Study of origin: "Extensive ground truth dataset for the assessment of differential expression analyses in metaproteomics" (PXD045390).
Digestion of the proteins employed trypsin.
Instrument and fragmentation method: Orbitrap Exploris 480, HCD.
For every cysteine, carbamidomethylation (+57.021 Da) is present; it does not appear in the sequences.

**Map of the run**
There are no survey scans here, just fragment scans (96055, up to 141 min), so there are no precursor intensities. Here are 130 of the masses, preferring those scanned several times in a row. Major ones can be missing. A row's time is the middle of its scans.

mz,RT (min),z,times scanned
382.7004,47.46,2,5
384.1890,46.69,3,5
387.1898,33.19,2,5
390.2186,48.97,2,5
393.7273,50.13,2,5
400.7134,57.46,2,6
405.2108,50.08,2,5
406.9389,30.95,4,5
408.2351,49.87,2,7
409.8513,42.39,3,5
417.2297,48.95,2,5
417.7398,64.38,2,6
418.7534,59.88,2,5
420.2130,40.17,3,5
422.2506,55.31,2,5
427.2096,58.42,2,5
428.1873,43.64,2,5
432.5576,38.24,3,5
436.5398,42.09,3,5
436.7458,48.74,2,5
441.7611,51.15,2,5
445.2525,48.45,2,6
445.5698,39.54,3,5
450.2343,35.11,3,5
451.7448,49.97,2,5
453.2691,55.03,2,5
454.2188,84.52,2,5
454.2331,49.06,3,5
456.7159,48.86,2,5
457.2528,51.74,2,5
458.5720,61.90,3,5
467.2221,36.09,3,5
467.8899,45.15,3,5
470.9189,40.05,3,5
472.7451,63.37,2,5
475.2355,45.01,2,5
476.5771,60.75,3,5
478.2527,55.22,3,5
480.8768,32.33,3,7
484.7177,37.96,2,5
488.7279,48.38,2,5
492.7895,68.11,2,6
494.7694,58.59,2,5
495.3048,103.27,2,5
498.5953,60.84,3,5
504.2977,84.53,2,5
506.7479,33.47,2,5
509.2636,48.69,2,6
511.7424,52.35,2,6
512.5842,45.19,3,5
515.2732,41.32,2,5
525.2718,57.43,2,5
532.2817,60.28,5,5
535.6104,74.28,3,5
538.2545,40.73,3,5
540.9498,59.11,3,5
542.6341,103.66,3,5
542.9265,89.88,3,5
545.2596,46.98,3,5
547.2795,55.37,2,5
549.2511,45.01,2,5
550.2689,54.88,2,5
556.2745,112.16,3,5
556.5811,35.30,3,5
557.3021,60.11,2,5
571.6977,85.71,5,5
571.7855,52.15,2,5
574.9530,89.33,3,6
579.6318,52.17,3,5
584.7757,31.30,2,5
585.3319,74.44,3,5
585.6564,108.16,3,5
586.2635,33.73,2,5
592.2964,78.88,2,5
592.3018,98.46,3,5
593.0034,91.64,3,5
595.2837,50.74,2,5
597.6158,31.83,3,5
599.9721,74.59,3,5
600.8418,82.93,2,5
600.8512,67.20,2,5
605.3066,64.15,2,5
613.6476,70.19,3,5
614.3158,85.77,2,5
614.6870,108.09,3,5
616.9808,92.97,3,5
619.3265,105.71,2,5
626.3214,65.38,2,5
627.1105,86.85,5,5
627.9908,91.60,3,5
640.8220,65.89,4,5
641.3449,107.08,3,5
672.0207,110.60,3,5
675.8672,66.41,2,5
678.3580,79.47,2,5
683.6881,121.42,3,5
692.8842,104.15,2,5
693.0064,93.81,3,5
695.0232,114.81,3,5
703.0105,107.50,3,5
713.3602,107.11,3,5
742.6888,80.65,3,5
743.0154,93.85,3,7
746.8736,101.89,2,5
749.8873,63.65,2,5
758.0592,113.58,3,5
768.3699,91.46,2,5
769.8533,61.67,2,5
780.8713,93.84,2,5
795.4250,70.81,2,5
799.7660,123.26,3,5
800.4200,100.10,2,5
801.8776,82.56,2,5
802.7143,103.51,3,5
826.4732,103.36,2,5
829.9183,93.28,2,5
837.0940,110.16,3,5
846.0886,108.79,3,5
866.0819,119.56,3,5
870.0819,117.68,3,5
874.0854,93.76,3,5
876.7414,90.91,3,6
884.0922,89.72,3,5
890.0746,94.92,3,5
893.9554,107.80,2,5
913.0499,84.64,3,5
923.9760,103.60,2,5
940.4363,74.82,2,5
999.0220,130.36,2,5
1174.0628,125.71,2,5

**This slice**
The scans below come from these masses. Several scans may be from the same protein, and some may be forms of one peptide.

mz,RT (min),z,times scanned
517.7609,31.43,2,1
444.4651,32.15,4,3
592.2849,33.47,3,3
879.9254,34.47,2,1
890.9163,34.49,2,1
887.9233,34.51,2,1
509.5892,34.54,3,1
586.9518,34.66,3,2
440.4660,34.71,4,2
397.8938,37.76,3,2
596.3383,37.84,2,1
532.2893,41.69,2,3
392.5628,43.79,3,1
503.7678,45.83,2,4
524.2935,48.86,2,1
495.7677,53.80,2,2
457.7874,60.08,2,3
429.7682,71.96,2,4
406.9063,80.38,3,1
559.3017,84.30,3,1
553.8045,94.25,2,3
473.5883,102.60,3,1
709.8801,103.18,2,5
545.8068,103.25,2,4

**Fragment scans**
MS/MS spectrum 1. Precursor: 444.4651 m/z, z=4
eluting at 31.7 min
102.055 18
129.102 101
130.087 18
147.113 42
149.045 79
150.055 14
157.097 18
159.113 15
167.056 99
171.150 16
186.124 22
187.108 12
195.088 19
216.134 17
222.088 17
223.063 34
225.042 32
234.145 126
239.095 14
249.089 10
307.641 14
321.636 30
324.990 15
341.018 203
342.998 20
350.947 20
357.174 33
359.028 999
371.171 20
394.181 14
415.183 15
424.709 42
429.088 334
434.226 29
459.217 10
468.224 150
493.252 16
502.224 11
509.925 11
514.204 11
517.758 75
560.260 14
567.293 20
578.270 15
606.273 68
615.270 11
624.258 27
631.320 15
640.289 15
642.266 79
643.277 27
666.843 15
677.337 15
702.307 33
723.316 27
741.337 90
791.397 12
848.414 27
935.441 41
Matched peaks:
147.113  y1
234.145  y2
434.226  y4
606.273  y6
791.397  y8
848.414  y9
424.709  y9++
935.441  y10
468.224  y10++
517.758  y11++
567.293  y12++
631.320  y14++
666.843  y15++
249.089  b2
222.088  b4++
514.204  b5
642.266  b7
321.636  b7++
741.337  b8
371.171  b8++
129.102  y1-H2O
130.087  y1-NH3
216.134  y2-H2O
459.217  y10-H2O++
578.270  b7-CH4SO
624.258  b7-H2O
677.337  b8-CH4SO
723.316  b8-H2O
102.055  imm(E)
Putative peptide: TM[+15.9949]GHAGAVVSGGKGDAESK (confidence 99%)
Source protein: Succinate--CoA ligase [ADP-forming] subunit alpha (sucD, Q1MAW3, Rhizobium johnstonii)

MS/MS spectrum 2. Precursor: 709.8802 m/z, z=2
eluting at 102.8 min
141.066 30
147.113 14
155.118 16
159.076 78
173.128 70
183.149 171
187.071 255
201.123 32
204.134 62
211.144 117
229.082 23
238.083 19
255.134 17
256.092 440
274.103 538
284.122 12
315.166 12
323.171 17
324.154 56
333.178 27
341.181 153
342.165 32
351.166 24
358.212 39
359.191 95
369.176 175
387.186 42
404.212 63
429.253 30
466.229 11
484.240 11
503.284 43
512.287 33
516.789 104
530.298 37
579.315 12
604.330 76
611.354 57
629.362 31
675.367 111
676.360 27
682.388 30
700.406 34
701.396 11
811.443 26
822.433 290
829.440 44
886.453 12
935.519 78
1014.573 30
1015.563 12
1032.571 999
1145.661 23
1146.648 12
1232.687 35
Matched peaks:
147.113  y1
204.134  y2
333.178  y3
404.212  y4
503.284  y5
604.330  y6
675.367  y7
822.433  y8
935.519  y9
1032.571  y10
516.789  y10++
1145.661  y11
1232.687  y12
187.071  b2
274.103  b3
387.186  b4
484.240  b5
315.166  y3-H2O
256.092  b3-H2O
369.176  b4-H2O
466.229  b5-H2O
579.315  b6-H2O
159.076  a2
359.191  a4
173.128  internal-SL-CO
183.149  internal-LP-CO
201.123  internal-SL
211.144  internal-LP
358.212  internal-PIF
429.253  internal-PIFA
530.298  internal-PIFAT
629.362  internal-PIFATV
Putative peptide: GESLPIFATVAEGK (confidence 99%)
Source protein: Succinate--CoA ligase [ADP-forming] subunit alpha (sucD, Q1MAW3, Rhizobium johnstonii)

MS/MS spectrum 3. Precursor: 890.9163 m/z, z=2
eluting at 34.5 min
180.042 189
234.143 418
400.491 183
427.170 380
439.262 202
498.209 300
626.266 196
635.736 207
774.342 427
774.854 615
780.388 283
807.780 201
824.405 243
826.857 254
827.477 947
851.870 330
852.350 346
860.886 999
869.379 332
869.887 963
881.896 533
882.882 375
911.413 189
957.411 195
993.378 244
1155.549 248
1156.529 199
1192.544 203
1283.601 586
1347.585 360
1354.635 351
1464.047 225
Matched peaks:
234.143  y2
957.411  y10
1155.549  y12
1283.601  y14
1354.635  y15
774.854  y17++
427.170  b4
498.209  b5
626.266  b7
824.405  b9
911.413  b10
1347.585  b15
774.342  b17++
881.896  parent-H2O++
Putative peptide: TMGHAGAVVSGGKGDAESK + a sodium ion in place of a proton (+21.982 Da) (site open) (confidence 40%); or none of these (confidence 60%)
Source protein: Succinate--CoA ligase [ADP-forming] subunit alpha (sucD, Q1MAW3, Rhizobium johnstonii), if the peptide is right

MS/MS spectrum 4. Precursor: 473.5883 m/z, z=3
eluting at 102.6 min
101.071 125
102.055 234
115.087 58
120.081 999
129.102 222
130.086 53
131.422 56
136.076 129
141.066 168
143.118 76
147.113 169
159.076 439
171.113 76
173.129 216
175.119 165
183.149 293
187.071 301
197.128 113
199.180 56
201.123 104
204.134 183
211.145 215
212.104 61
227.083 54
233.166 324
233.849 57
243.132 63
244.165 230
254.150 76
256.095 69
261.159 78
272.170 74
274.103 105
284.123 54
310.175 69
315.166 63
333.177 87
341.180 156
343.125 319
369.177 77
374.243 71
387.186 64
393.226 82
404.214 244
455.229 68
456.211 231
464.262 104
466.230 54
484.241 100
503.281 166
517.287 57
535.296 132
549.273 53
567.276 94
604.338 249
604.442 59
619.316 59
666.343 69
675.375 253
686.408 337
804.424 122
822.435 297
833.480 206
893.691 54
The same neutral mass as scan 2, in a different charge state and at about the same time. Recurring here: scan 2's b4, b5, y1, y2, y3, y4, y5 and y8.
Matched peaks:
147.113  y1
204.134  y2
333.177  y3
404.214  y4
503.281  y5
822.435  y8
187.071  b2
274.103  b3
387.186  b4
484.241  b5
129.102  y1-H2O
130.086  y1-NH3
315.166  y3-H2O
804.424  y8-H2O
256.095  b3-H2O
369.177  b4-H2O
466.230  b5-H2O
159.076  a2
143.118  internal-VA-CO
171.113  internal-VA
173.129  internal-SL-CO
183.149  internal-LP-CO
201.123  internal-SL
211.145  internal-LP
233.166  internal-IF-CO
261.159  internal-IF
102.055  imm(E)
120.081  imm(F)
Putative peptide: GESLPIFATVAEGK (confidence 99%)
Source protein: Succinate--CoA ligase [ADP-forming] subunit alpha (sucD, Q1MAW3, Rhizobium johnstonii)

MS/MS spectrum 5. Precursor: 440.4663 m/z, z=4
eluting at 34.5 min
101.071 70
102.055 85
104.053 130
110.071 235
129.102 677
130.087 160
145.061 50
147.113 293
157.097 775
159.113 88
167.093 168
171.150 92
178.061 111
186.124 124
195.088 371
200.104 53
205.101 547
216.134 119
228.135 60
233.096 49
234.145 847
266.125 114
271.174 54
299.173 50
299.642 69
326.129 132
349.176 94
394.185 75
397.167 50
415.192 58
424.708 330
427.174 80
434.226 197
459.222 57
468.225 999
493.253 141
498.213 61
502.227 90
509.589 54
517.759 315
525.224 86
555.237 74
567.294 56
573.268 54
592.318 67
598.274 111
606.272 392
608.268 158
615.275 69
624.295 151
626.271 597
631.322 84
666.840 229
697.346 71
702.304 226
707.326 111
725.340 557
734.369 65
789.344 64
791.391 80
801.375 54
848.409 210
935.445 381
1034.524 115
Compared with scan 1, the neutral mass is about 16.00 Da lighter. The peaks in common include scan 1's y9, y9++, y10, y10++, y11++, y12++, y14++ and y15++. Moved by the same mass: scan 1's b2 to 233.096, b5 to 498.213, b7 to 626.271, b8 to 725.340.
Matched peaks:
147.113  y1
234.145  y2
434.226  y4
606.272  y6
734.369  y7
791.391  y8
848.409  y9
424.708  y9++
935.445  y10
468.225  y10++
517.759  y11++
567.294  y12++
631.322  y14++
666.840  y15++
509.589  y17+++
233.096  b2
427.174  b4
498.213  b5
555.237  b6
626.271  b7
725.340  b8
129.102  y1-H2O
130.087  y1-NH3
216.134  y2-H2O
266.125  y5-H2O++
459.222  y10-H2O++
608.268  b7-H2O
707.326  b8-H2O
205.101  a2
598.274  a7
697.346  a8
145.061  internal-SG
167.093  internal-GH-CO
186.124  internal-GK
195.088  internal-GH
200.104  internal-AGA
228.135  internal-GAV
299.173  internal-AGAV
326.129  internal-MGH
397.167  internal-MGHA
102.055  imm(E)
104.053  imm(M)
110.071  imm(H)
Putative peptide: TMGHAGAVVSGGKGDAESK (confidence 99%)
Source protein: Succinate--CoA ligase [ADP-forming] subunit alpha (sucD, Q1MAW3, Rhizobium johnstonii)

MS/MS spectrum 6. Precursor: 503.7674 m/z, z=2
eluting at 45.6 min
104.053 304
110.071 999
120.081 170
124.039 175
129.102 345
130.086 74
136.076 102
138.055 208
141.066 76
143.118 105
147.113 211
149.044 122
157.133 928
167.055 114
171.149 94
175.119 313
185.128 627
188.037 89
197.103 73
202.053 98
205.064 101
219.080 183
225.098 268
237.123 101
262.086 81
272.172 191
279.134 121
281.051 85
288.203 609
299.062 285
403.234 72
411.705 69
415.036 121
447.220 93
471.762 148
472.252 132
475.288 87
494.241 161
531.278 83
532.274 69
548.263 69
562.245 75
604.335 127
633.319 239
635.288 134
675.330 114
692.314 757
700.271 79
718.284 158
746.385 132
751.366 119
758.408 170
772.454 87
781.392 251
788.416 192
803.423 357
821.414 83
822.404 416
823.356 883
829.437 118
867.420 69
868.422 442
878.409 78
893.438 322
Matched peaks:
147.113  y1
475.288  y5
604.335  y6
751.366  y7
822.404  y8
411.705  y8++
893.438  y9
447.220  y9++
185.128  b2
129.102  y1-H2O
130.086  y1-NH3
758.408  y8-CH4SO
829.437  y9-CH4SO
157.133  a2
104.053  imm(M)
Putative peptide: IAAM[+15.9949]ESAGIK (confidence 99%)
Source protein: Succinate--CoA ligase [ADP-forming] subunit alpha (sucD, Q1MAW3, Rhizobium johnstonii)

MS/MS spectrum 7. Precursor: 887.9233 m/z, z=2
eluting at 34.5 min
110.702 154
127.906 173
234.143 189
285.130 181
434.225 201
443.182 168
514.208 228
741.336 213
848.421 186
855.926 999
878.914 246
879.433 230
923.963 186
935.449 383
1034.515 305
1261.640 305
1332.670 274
The same neutral mass as scan 1, at another charge, but 3 min later. The peaks in common include scan 1's b5, b8, y2, y4, y9 and y10.
Matched peaks:
234.143  y2
434.225  y4
848.421  y9
935.449  y10
1034.515  y11
1261.640  y14
1332.670  y15
514.208  b5
741.336  b8
855.926  parent-CH4SO++
878.914  parent-H2O++
Putative peptide: TM[+15.9949]GHAGAVVSGGKGDAESK (confidence 90%)
Source protein: Succinate--CoA ligase [ADP-forming] subunit alpha (sucD, Q1MAW3, Rhizobium johnstonii)

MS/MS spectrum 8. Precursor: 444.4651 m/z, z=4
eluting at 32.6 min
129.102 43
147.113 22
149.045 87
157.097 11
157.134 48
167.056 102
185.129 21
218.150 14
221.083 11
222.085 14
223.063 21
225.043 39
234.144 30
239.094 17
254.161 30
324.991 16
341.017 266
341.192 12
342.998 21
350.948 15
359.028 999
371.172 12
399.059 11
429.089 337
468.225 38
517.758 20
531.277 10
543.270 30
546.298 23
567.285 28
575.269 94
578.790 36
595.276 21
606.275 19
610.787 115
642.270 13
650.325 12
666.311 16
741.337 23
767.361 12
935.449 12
Same precursor as scan 1. Shared peaks include that scan's b8++, y1, y2, y6, y10, y10++, y11++ and y12++.
Matched peaks:
147.113  y1
234.144  y2
606.275  y6
935.449  y10
468.225  y10++
517.758  y11++
567.285  y12++
222.085  b4++
642.270  b7
741.337  b8
371.172  b8++
129.102  y1-H2O
Putative peptide: TM[+15.9949]GHAGAVVSGGKGDAESK (confidence 90%)
Source protein: Succinate--CoA ligase [ADP-forming] subunit alpha (sucD, Q1MAW3, Rhizobium johnstonii)
Further peaks fit a co-eluting peptide: RPSPETAM[+15.9949]TEAK [z=3] - y2 218.150, b2 254.161, b3 341.192, y5 595.276, y6 666.311, y7 767.361

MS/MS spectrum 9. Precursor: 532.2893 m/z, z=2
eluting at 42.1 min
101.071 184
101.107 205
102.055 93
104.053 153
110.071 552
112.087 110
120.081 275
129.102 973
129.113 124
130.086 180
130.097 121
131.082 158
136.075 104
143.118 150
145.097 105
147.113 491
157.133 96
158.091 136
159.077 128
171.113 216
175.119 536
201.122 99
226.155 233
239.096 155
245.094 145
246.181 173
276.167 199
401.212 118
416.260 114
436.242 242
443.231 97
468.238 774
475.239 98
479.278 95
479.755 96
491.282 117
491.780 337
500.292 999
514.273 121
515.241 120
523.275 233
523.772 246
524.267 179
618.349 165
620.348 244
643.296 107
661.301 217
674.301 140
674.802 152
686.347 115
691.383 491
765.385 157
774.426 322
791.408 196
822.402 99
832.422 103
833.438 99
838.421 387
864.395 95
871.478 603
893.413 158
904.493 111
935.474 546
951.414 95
Matched peaks:
175.119  y1
416.260  y4
620.348  y6
691.383  y7
838.421  y8
935.474  y9
468.238  y9++
226.155  b2
832.422  b8
158.091  y1-NH3
774.426  y8-CH4SO
871.478  y9-CH4SO
436.242  y9-CH4SO++
101.107  a1
500.292  parent-CH4SO++
523.275  parent-H2O++
523.772  parent-NH3++
104.053  imm(M)
112.087  imm(R-NH3)
120.081  imm(F)
129.113  imm(R)
Putative peptide: KPM[+15.9949]AGFIAGR (confidence 99%)
Source protein: Succinate--CoA ligase [ADP-forming] subunit alpha (sucD, Q1MAW3, Rhizobium johnstonii)

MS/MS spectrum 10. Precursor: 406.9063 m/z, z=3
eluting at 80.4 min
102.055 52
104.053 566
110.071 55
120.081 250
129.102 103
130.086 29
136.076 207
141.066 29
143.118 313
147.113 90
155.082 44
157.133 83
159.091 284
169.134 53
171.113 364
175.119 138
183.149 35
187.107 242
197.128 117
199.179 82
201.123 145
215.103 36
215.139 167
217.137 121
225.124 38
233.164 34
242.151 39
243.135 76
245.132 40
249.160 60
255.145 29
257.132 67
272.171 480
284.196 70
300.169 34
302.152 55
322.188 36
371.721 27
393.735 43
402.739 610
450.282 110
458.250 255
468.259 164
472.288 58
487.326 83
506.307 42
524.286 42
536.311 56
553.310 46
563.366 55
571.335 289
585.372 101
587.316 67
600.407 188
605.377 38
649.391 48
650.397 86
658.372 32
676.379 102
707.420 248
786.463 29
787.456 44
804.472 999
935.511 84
Matched peaks:
147.113  y1
450.282  y3
563.366  y4
650.397  y5
707.420  y6
804.472  y7
402.739  y7++
935.511  y8
468.259  y8++
553.310  y10++
171.113  b2
284.196  b3
129.102  y1-H2O
130.086  y1-NH3
786.463  y7-H2O
393.735  y7-H2O++
143.118  a2
155.082  internal-PG
201.123  internal-SI
217.137  internal-IM-CO
245.132  internal-IM
302.152  internal-GIM
104.053  imm(M)
120.081  imm(F)
Putative peptide: IGIMPGSIFRK (confidence 99%)
Source protein: Succinate--CoA ligase [ADP-forming] subunit alpha (sucD, Q1MAW3, Rhizobium johnstonii)

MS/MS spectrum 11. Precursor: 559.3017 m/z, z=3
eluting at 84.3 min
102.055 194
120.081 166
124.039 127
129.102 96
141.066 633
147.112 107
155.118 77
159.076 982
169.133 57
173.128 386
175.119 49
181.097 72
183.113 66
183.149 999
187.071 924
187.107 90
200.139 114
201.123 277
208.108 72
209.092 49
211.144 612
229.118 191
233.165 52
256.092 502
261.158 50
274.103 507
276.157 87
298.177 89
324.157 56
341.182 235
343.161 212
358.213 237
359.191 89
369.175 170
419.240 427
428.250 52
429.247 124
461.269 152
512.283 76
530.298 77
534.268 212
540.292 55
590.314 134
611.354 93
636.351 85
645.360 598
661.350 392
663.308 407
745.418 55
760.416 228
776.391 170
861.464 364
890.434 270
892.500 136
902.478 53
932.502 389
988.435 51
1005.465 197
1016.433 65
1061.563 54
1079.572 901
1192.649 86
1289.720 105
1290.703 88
Against scan 2, this peptide measures about 257.14 Da heavier. Recurring here: scan 2's b2, b3 and y1. Moved by the same mass: that scan's y2 to 461.269 (y4 here), y3 to 590.314 (y5 here), y4 to 661.350 (y6 here), y5 to 760.416 (y7 here), y6 to 861.464 (y8 here).
Matched peaks:
147.112  y1
276.157  y2
461.269  y4
590.314  y5
661.350  y6
760.416  y7
861.464  y8
932.502  y9
1079.572  y10
540.292  y10++
1192.649  y11
1289.720  y12
645.360  y12++
745.418  y14++
187.071  b2
274.103  b3
129.102  y1-H2O
1061.563  y10-H2O
636.351  y12-H2O++
256.092  b3-H2O
369.175  b4-H2O
159.076  a2
173.128  internal-SL-CO
183.113  internal-SL-H2O
183.149  internal-LP-CO
201.123  internal-SL
211.144  internal-LP
233.165  internal-IF-CO
261.158  internal-IF
298.177  internal-SLP
358.213  internal-PIF
429.247  internal-PIFA
530.298  internal-PIFAT
102.055  imm(E)
120.081  imm(F)
Putative peptide: GESLPIFATVAEGKEK (confidence 99%)
Source protein: Succinate--CoA ligase [ADP-forming] subunit alpha (sucD, Q1MAW3, Rhizobium johnstonii)
Further peaks fit a co-eluting peptide: LDNLEDPFR [z=2] - y1 175.119, b2 229.118, b3 343.161, y3 419.240, y4 534.268, y5 663.308, y6 776.391, y7 890.434, y8 1005.465

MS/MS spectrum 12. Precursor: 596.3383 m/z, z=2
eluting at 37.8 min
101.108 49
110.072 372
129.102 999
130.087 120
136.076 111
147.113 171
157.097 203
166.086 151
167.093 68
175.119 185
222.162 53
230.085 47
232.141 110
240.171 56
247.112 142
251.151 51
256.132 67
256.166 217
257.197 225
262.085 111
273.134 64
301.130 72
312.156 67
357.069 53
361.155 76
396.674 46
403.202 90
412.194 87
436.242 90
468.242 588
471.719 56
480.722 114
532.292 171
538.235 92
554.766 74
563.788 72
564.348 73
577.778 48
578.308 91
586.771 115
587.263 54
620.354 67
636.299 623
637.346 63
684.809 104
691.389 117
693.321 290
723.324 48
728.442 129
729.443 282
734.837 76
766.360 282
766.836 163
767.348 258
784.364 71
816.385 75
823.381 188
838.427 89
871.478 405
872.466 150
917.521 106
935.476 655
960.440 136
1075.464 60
Compared with scan 9, the neutral mass is about 128.10 Da heavier. Recurring here: scan 9's y1, y6, y7, y8, y9 and y9++.
Matched peaks:
175.119  y1
232.141  y2
620.354  y6
691.389  y7
838.427  y8
935.476  y9
468.242  y9++
532.292  y10++
257.197  b2
240.171  b2-NH3
871.478  b8-H2O
872.466  b8-NH3
436.242  b8-H2O++
101.108  a1
Putative peptide: KKPM[+15.9949]AGFIAGR (confidence 99%)
Source protein: Succinate--CoA ligase [ADP-forming] subunit alpha (sucD, Q1MAW3, Rhizobium johnstonii)

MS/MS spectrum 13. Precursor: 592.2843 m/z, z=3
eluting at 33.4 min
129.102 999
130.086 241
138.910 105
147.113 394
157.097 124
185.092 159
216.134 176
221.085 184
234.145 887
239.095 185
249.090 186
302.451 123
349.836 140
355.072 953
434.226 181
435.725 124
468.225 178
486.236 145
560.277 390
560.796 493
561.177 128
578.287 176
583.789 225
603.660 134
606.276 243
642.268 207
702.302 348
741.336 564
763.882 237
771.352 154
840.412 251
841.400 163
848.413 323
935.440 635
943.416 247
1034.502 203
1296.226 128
The same neutral mass as scan 1, in a different charge state, but 2 min later. Shared peaks include that scan's b8, y1, y2, y4, y6, y9, y10 and y10++.
Matched peaks:
147.113  y1
234.145  y2
434.226  y4
606.276  y6
848.413  y9
935.440  y10
468.225  y10++
1034.502  y11
763.882  y17++
249.090  b2
642.268  b7
741.336  b8
840.412  b9
771.352  b17++
129.102  y1-H2O
130.086  y1-NH3
216.134  y2-H2O
185.092  b2-CH4SO
Putative peptide: TM[+15.9949]GHAGAVVSGGKGDAESK (confidence 99%)
Source protein: Succinate--CoA ligase [ADP-forming] subunit alpha (sucD, Q1MAW3, Rhizobium johnstonii)

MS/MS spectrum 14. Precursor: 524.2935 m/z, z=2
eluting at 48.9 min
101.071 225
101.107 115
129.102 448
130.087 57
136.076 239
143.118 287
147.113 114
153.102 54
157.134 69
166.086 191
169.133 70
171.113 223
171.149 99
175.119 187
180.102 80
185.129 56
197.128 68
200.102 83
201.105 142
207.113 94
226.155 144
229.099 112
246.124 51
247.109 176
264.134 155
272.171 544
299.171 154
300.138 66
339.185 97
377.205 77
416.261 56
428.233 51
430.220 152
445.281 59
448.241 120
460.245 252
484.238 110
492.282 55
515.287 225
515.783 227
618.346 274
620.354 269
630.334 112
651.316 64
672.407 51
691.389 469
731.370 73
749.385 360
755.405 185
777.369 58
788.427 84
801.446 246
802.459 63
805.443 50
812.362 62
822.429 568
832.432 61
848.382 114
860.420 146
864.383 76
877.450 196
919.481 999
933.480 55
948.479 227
Relative to scan 9, this peptide measures about 15.99 Da lighter. Shared peaks include scan 9's b2, y1, y4, y6 and y7. Shifted by that mass, divided by the ion's charge: that scan's y8 to 822.429, y9 to 919.481, y9++ to 460.245.
Matched peaks:
175.119  y1
416.261  y4
620.354  y6
691.389  y7
822.429  y8
919.481  y9
460.245  y9++
226.155  b2
428.233  b4
339.185  b3-H2O
101.107  a1
515.287  parent-H2O++
515.783  parent-NH3++
300.138  internal-PMA
Putative peptide: KPMAGFIAGR (confidence 99%)
Source protein: Succinate--CoA ligase [ADP-forming] subunit alpha (sucD, Q1MAW3, Rhizobium johnstonii)

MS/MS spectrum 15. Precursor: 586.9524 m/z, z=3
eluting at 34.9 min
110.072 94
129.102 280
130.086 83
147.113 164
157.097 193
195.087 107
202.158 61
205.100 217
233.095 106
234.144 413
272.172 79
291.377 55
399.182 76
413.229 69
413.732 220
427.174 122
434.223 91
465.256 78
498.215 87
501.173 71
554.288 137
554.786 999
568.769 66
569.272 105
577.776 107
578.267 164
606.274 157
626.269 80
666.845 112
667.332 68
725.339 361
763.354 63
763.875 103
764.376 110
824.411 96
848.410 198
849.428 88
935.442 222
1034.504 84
Same neutral mass as scan 5, at another charge and at about the same time. Shared peaks include that scan's b8, y1, y2, y4, y6, y9, y10 and y15++.
Matched peaks:
147.113  y1
234.144  y2
434.223  y4
606.274  y6
848.410  y9
935.442  y10
1034.504  y11
666.845  y15++
763.875  y17++
233.095  b2
427.174  b4
498.215  b5
626.269  b7
725.339  b8
824.411  b9
763.354  b17++
129.102  y1-H2O
130.086  y1-NH3
568.769  b13-NH3++
205.100  a2
399.182  a4
195.087  internal-GH
110.072  imm(H)
764.376  y17++ M+1
Putative peptide: TMGHAGAVVSGGKGDAESK (confidence 99%)
Source protein: Succinate--CoA ligase [ADP-forming] subunit alpha (sucD, Q1MAW3, Rhizobium johnstonii)

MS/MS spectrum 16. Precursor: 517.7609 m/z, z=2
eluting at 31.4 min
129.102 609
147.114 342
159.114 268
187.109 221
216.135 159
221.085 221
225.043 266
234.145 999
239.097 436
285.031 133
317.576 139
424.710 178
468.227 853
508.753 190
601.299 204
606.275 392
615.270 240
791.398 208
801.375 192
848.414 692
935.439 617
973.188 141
Compared with scan 15, the neutral mass is about 724.33 Da lighter. Recurring here: scan 15's y1, y2, y6, y9 and y10.
Matched peaks:
147.114  y1
234.145  y2
606.275  y6
791.398  y8
848.414  y9
424.710  y9++
935.439  y10
468.227  y10++
187.109  b2
601.299  b7
801.375  b9
129.102  y1-H2O
159.114  a2
216.135  a3
508.753  parent-H2O++
Putative peptide: VSGGKGDAESK (confidence 99%)
Source protein: Succinate--CoA ligase [ADP-forming] subunit alpha (sucD, Q1MAW3, Rhizobium johnstonii)

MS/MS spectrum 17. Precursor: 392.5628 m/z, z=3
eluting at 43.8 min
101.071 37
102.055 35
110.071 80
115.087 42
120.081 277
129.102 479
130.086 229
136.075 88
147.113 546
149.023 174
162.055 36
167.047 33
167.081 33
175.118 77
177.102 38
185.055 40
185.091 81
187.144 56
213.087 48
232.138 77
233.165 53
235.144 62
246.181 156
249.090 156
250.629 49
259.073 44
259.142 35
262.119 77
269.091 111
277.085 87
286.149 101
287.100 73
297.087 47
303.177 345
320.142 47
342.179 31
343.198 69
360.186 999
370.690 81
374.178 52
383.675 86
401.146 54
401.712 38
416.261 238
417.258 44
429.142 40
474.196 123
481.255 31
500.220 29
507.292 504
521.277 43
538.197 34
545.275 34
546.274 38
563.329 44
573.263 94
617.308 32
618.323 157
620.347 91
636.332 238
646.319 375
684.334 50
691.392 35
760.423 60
Relative to scan 12, the neutral mass is about 16.00 Da lighter. Recurring here: scan 12's y1, y2, y6 and y7.
Matched peaks:
175.118  y1
232.138  y2
303.177  y3
416.261  y4
563.329  y5
620.347  y6
691.392  y7
129.102  b2++
760.423  b7
286.149  y3-NH3
617.308  internal-PMAGFI
120.081  imm(F)
Putative peptide: KKPMAGFIAGR (confidence 99%)
Source protein: Succinate--CoA ligase [ADP-forming] subunit alpha (sucD, Q1MAW3, Rhizobium johnstonii)

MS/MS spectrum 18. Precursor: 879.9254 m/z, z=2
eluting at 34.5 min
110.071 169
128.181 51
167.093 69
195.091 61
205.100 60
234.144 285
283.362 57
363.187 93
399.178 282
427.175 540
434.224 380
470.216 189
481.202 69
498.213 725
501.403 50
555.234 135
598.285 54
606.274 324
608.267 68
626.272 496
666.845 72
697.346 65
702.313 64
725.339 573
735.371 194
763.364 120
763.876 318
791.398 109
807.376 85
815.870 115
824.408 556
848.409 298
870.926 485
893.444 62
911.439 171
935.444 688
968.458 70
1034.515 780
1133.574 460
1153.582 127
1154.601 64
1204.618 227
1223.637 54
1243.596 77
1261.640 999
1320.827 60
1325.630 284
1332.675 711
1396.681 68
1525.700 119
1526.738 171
The same neutral mass as scan 5, at another charge and at about the same time. The peaks in common include scan 5's b8, y2, y4, y6, y8, y9, y10 and y15++.
Matched peaks:
234.144  y2
363.187  y3
434.224  y4
606.274  y6
791.398  y8
848.409  y9
935.444  y10
1034.515  y11
1133.574  y12
1204.618  y13
1261.640  y14
1332.675  y15
666.845  y15++
735.371  y16++
1526.738  y17
763.876  y17++
427.175  b4
498.213  b5
555.234  b6
626.272  b7
725.339  b8
824.408  b9
911.439  b10
968.458  b11
1153.582  b13
1325.630  b15
1396.681  b16
1525.700  b17
763.364  b17++
608.267  b7-H2O
205.100  a2
399.178  a4
470.216  a5
697.346  a8
870.926  parent-H2O++
110.071  imm(H)
Putative peptide: TMGHAGAVVSGGKGDAESK (confidence 99%)
Source protein: Succinate--CoA ligase [ADP-forming] subunit alpha (sucD, Q1MAW3, Rhizobium johnstonii)

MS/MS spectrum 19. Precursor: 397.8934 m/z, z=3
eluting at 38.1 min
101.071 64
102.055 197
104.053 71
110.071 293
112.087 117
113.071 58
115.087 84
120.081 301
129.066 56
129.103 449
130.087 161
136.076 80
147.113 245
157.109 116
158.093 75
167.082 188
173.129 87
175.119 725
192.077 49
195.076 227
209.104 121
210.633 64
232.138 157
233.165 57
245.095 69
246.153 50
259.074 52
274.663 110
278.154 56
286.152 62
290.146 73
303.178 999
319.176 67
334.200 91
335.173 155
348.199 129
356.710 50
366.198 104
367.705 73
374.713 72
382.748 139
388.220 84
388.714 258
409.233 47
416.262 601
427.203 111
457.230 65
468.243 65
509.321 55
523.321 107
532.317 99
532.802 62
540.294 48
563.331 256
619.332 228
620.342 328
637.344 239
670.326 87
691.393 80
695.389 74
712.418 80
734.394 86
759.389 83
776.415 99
Same neutral mass as scan 12, at another charge and at about the same time. Shared peaks include scan 12's y1, y2, y7 and y9++.
Matched peaks:
175.119  y1
232.138  y2
303.178  y3
416.262  y4
563.331  y5
691.393  y7
468.243  y9++
129.103  b2++
776.415  b7
388.714  b7++
157.109  y1-H2O
158.093  y1-NH3
286.152  y3-NH3
278.154  b5-NH3++
712.418  b7-CH4SO
759.389  b7-NH3
101.071  internal-AG-CO
129.066  internal-AG
245.095  internal-PM[+15.9949]
104.053  imm(M)
112.087  imm(R-NH3)
120.081  imm(F)
Putative peptide: KKPM[+15.9949]AGFIAGR (confidence 99%)
Source protein: Succinate--CoA ligase [ADP-forming] subunit alpha (sucD, Q1MAW3, Rhizobium johnstonii)

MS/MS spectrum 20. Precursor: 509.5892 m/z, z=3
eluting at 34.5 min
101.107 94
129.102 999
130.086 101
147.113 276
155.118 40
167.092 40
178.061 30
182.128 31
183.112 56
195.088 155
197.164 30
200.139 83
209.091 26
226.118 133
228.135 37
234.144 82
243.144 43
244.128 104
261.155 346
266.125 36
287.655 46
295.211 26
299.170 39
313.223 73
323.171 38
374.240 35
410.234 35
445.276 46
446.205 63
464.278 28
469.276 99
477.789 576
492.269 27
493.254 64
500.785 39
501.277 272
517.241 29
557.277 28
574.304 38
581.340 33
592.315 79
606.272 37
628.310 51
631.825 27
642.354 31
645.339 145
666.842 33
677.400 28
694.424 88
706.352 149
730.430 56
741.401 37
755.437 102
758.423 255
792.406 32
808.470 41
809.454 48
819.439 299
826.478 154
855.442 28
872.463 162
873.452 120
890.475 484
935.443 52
Compared with scan 15, this peptide measures about 232.09 Da lighter. The peaks in common include scan 15's y1, y2, y6, y10 and y15++. Shifted by that mass: scan 15's b4 to 195.088 (b2 here), b5 to 266.125 (b3 here), b8 to 493.254 (b6 here), b9 to 592.315 (b7 here).
Matched peaks:
147.113  y1
234.144  y2
606.272  y6
935.443  y10
666.842  y15++
195.088  b2
266.125  b3
493.254  b6
592.315  b7
129.102  y1-H2O
130.086  y1-NH3
574.304  b7-H2O
287.655  b7-H2O++
167.092  a2
101.107  imm(K)
Putative peptide: GHAGAVVSGGKGDAESK (confidence 90%)
Source protein: Succinate--CoA ligase [ADP-forming] subunit alpha (sucD, Q1MAW3, Rhizobium johnstonii)

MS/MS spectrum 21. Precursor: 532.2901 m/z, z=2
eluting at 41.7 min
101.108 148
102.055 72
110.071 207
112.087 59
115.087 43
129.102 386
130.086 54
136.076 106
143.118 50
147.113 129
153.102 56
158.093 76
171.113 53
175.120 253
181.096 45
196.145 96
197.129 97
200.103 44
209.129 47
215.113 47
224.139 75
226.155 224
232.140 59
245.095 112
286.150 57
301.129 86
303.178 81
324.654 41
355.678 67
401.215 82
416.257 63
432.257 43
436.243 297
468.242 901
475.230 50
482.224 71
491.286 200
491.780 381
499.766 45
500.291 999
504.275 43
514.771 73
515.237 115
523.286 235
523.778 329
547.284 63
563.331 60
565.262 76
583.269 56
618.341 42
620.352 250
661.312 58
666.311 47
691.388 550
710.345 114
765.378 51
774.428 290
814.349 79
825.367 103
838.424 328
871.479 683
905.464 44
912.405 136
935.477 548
The same precursor as scan 9 and at about the same time. The peaks in common include scan 9's b2, y1, y4, y6, y7, y8, y9 and y9++.
Matched peaks:
175.120  y1
232.140  y2
303.178  y3
416.257  y4
563.331  y5
620.352  y6
691.388  y7
838.424  y8
935.477  y9
468.242  y9++
226.155  b2
158.093  y1-NH3
215.113  y2-NH3
286.150  y3-NH3
774.428  y8-CH4SO
871.479  y9-CH4SO
436.243  y9-CH4SO++
209.129  b2-NH3
101.108  a1
500.291  parent-CH4SO++
523.286  parent-H2O++
523.778  parent-NH3++
245.095  internal-PM[+15.9949]
112.087  imm(R-NH3)
Putative peptide: KPM[+15.9949]AGFIAGR (confidence 99%)
Source protein: Succinate--CoA ligase [ADP-forming] subunit alpha (sucD, Q1MAW3, Rhizobium johnstonii)

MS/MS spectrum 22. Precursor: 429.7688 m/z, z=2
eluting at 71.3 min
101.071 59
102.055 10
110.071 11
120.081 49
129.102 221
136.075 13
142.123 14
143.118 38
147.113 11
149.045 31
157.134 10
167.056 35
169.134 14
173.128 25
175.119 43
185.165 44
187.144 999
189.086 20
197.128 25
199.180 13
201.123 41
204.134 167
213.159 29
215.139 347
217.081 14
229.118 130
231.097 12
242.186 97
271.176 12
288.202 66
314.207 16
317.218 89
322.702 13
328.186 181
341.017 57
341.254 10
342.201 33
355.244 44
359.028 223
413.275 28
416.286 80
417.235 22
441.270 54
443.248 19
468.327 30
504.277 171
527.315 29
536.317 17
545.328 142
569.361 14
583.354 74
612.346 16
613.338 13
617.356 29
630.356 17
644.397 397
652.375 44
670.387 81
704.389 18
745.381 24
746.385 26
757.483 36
Matched peaks:
204.134  y2
317.218  y3
416.286  y4
545.328  y5
644.397  y6
322.702  y6++
757.483  y7
215.139  b2
314.207  b3
443.248  b4
527.315  y5-H2O
197.128  b2-H2O
187.144  a2
185.165  internal-LV-CO
201.123  internal-VE-CO
213.159  internal-LV
229.118  internal-VE
242.186  internal-LK
328.186  internal-VEV
341.254  internal-VLK
342.201  internal-LVE
441.270  internal-LVEV
102.055  imm(E)
Putative peptide: TLVEVLKG (confidence 99%)
Source protein: Succinate--CoA ligase [ADP-forming] subunit alpha (sucD, Q1MAW3, Rhizobium johnstonii)
Further peaks fit a co-eluting peptide: RVVLDSLSEIR [z=3] - y1 175.119, y2 288.202, b3 355.244, b4 468.327, y4 504.277, b5 583.354, y5 617.356, b6 670.387, y6 704.389

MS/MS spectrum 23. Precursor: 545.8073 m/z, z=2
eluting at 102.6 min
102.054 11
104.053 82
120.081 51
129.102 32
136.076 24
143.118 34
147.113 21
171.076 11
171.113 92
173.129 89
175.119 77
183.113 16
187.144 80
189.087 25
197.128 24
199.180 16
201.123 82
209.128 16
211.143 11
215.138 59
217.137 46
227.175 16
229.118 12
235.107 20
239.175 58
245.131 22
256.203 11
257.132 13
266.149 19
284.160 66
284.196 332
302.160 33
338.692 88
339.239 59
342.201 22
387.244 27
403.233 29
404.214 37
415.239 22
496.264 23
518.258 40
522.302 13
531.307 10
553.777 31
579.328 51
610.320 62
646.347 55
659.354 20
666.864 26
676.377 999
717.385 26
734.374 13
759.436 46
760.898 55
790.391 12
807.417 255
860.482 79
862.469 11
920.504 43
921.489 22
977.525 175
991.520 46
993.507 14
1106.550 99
Against scan 10, the neutral mass is about 128.10 Da lighter. The peaks in common include that scan's b2 and b3. Shifted by that mass, divided by the ion's charge: that scan's y5 to 522.302 (y4 here), y6 to 579.328 (y5 here), y7 to 676.377 (y6 here), y7++ to 338.692 (y6++ here), y8 to 807.417 (y7 here).
Matched peaks:
175.119  y1
522.302  y4
579.328  y5
676.377  y6
338.692  y6++
807.417  y7
404.214  y7++
920.504  y8
977.525  y9
171.113  b2
284.196  b3
415.239  b4
659.354  y6-NH3
790.391  y7-NH3
143.118  a2
256.203  a3
387.244  a4
217.137  internal-IM-CO
245.131  internal-IM
104.053  imm(M)
120.081  imm(F)
Putative peptide: IGIMPGSIFR (confidence 99%)
Source protein: Succinate--CoA ligase [ADP-forming] subunit alpha (sucD, Q1MAW3, Rhizobium johnstonii)
Further peaks fit a co-eluting peptide: ISTLLDMTLKDVER [z=3] - b2 201.123, y3 403.233, y4 518.258, y5 646.347, y6 759.436, y7 860.482, y8 991.520, y9 1106.550

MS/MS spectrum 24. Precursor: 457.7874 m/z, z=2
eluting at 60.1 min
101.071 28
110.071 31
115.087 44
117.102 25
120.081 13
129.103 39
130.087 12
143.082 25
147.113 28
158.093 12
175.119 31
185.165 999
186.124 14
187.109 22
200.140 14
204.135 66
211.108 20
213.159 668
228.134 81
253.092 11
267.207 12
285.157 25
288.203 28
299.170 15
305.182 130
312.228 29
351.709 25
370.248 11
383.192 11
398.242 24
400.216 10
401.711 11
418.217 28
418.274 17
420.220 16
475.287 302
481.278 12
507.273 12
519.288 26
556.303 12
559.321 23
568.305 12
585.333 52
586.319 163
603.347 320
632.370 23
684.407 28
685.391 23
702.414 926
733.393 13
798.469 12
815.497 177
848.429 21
Matched peaks:
147.113  y1
204.135  y2
305.182  y3
475.287  y5
603.347  y6
702.414  y7
351.709  y7++
815.497  y8
213.159  b2
312.228  b3
129.103  y1-H2O
130.087  y1-NH3
186.124  y2-H2O
187.109  y2-NH3
585.333  y6-H2O
586.319  y6-NH3
684.407  y7-H2O
685.391  y7-NH3
798.469  y8-NH3
185.165  a2
200.140  internal-VQ-CO
228.134  internal-VQ
285.157  internal-VQG
299.170  internal-QGL
398.242  internal-LVQG
400.216  internal-QGLT
101.071  imm(Q)
Putative peptide: VLVQGLTGK (confidence 99%)
Source protein: Succinate--CoA ligase [ADP-forming] subunit alpha (sucD, Q1MAW3, Rhizobium johnstonii)

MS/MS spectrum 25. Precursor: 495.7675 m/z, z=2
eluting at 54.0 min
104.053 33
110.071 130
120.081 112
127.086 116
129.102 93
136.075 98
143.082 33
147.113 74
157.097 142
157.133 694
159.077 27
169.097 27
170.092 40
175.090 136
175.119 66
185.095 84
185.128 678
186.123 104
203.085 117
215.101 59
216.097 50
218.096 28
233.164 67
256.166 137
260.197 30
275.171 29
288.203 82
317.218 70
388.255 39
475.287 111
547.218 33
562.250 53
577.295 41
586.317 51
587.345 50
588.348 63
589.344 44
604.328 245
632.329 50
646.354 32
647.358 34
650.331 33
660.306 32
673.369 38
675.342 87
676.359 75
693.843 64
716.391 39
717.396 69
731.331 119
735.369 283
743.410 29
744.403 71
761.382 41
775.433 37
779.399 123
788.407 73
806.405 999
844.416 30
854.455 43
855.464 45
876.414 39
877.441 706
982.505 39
Against scan 6, this peptide measures about 16.00 Da lighter. The peaks in common include that scan's b2, y1, y5 and y6. Moved by the same mass: scan 6's y7 to 735.369, y8 to 806.405, y9 to 877.441.
Matched peaks:
147.113  y1
260.197  y2
317.218  y3
388.255  y4
475.287  y5
604.328  y6
735.369  y7
806.405  y8
877.441  y9
185.128  b2
256.166  b3
731.331  b8
844.416  b9
129.102  y1-H2O
586.317  y6-H2O
157.133  a2
143.082  internal-AA
159.077  internal-SA
175.090  internal-AM-CO
203.085  internal-AM
216.097  internal-SAG
104.053  imm(M)
Putative peptide: IAAMESAGIK (confidence 99%)
Source protein: Succinate--CoA ligase [ADP-forming] subunit alpha (sucD, Q1MAW3, Rhizobium johnstonii)

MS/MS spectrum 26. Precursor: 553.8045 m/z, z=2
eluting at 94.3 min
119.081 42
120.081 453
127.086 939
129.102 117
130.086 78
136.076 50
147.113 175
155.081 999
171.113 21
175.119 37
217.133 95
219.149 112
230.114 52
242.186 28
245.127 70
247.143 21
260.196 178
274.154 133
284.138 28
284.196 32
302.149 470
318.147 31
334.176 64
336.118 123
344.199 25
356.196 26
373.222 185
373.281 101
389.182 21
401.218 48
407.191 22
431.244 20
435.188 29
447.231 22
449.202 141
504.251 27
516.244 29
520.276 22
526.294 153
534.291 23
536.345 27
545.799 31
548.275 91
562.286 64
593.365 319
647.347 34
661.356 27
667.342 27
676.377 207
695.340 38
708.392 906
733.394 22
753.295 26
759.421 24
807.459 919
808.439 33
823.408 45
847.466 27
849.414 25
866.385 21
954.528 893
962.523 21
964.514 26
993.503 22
Compared with scan 23, the neutral mass is about 15.99 Da heavier. Shared peaks include that scan's b2, b3, y1 and y6. Shifted by that mass: scan 23's y7 to 823.408.
Matched peaks:
175.119  y1
676.377  y6
823.408  y7
171.113  b2
284.196  b3
120.081  imm(F)
Putative peptide: IGIM[+15.9949]PGSIFR (confidence 90%)
Source protein: Succinate--CoA ligase [ADP-forming] subunit alpha (sucD, Q1MAW3, Rhizobium johnstonii)

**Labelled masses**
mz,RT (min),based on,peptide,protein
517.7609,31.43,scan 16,VSGGKGDAESK,sucD
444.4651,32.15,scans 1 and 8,TM[+15.9949]GHAGAVVSGGKGDAESK,sucD
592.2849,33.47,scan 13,TM[+15.9949]GHAGAVVSGGKGDAESK,sucD
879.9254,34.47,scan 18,TMGHAGAVVSGGKGDAESK,sucD
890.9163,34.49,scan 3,TMGHAGAVVSGGKGDAESK with a sodium ion in place of a proton (+21.982 Da); the site is not settled (only a guess),"sucD, if the peptide is right"
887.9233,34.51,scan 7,TM[+15.9949]GHAGAVVSGGKGDAESK,sucD
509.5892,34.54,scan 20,GHAGAVVSGGKGDAESK,sucD
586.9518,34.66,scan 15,TMGHAGAVVSGGKGDAESK,sucD
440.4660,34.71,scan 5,TMGHAGAVVSGGKGDAESK,sucD
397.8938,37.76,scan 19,KKPM[+15.9949]AGFIAGR,sucD
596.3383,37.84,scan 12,KKPM[+15.9949]AGFIAGR,sucD
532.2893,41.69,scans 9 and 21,KPM[+15.9949]AGFIAGR,sucD
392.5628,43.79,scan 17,KKPMAGFIAGR,sucD
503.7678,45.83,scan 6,IAAM[+15.9949]ESAGIK,sucD
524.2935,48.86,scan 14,KPMAGFIAGR,sucD
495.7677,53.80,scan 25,IAAMESAGIK,sucD
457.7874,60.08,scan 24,VLVQGLTGK,sucD
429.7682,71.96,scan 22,TLVEVLKG,sucD
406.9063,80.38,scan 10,IGIMPGSIFRK,sucD
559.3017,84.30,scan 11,GESLPIFATVAEGKEK,sucD
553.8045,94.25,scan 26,IGIM[+15.9949]PGSIFR,sucD
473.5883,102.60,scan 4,GESLPIFATVAEGK,sucD
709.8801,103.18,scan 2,GESLPIFATVAEGK,sucD
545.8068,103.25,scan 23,IGIMPGSIFR,sucD

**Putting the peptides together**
- Scans 1, 2, 4, 5, 6, 7, 8, 9, 10, 11, 12, 13, 14, 15, 16, 17, 18, 19, 20, 21, 22, 23, 24, 25 and 26: 12 peptides of Succinate--CoA ligase [ADP-forming] subunit alpha (sucD, Q1MAW3, Rhizobium johnstonii). These scans cover residues 11-19, 54-69, 141-151, 237-247, 254-282 and 293-300 of its 300 residues. Scan 3 may belong here too.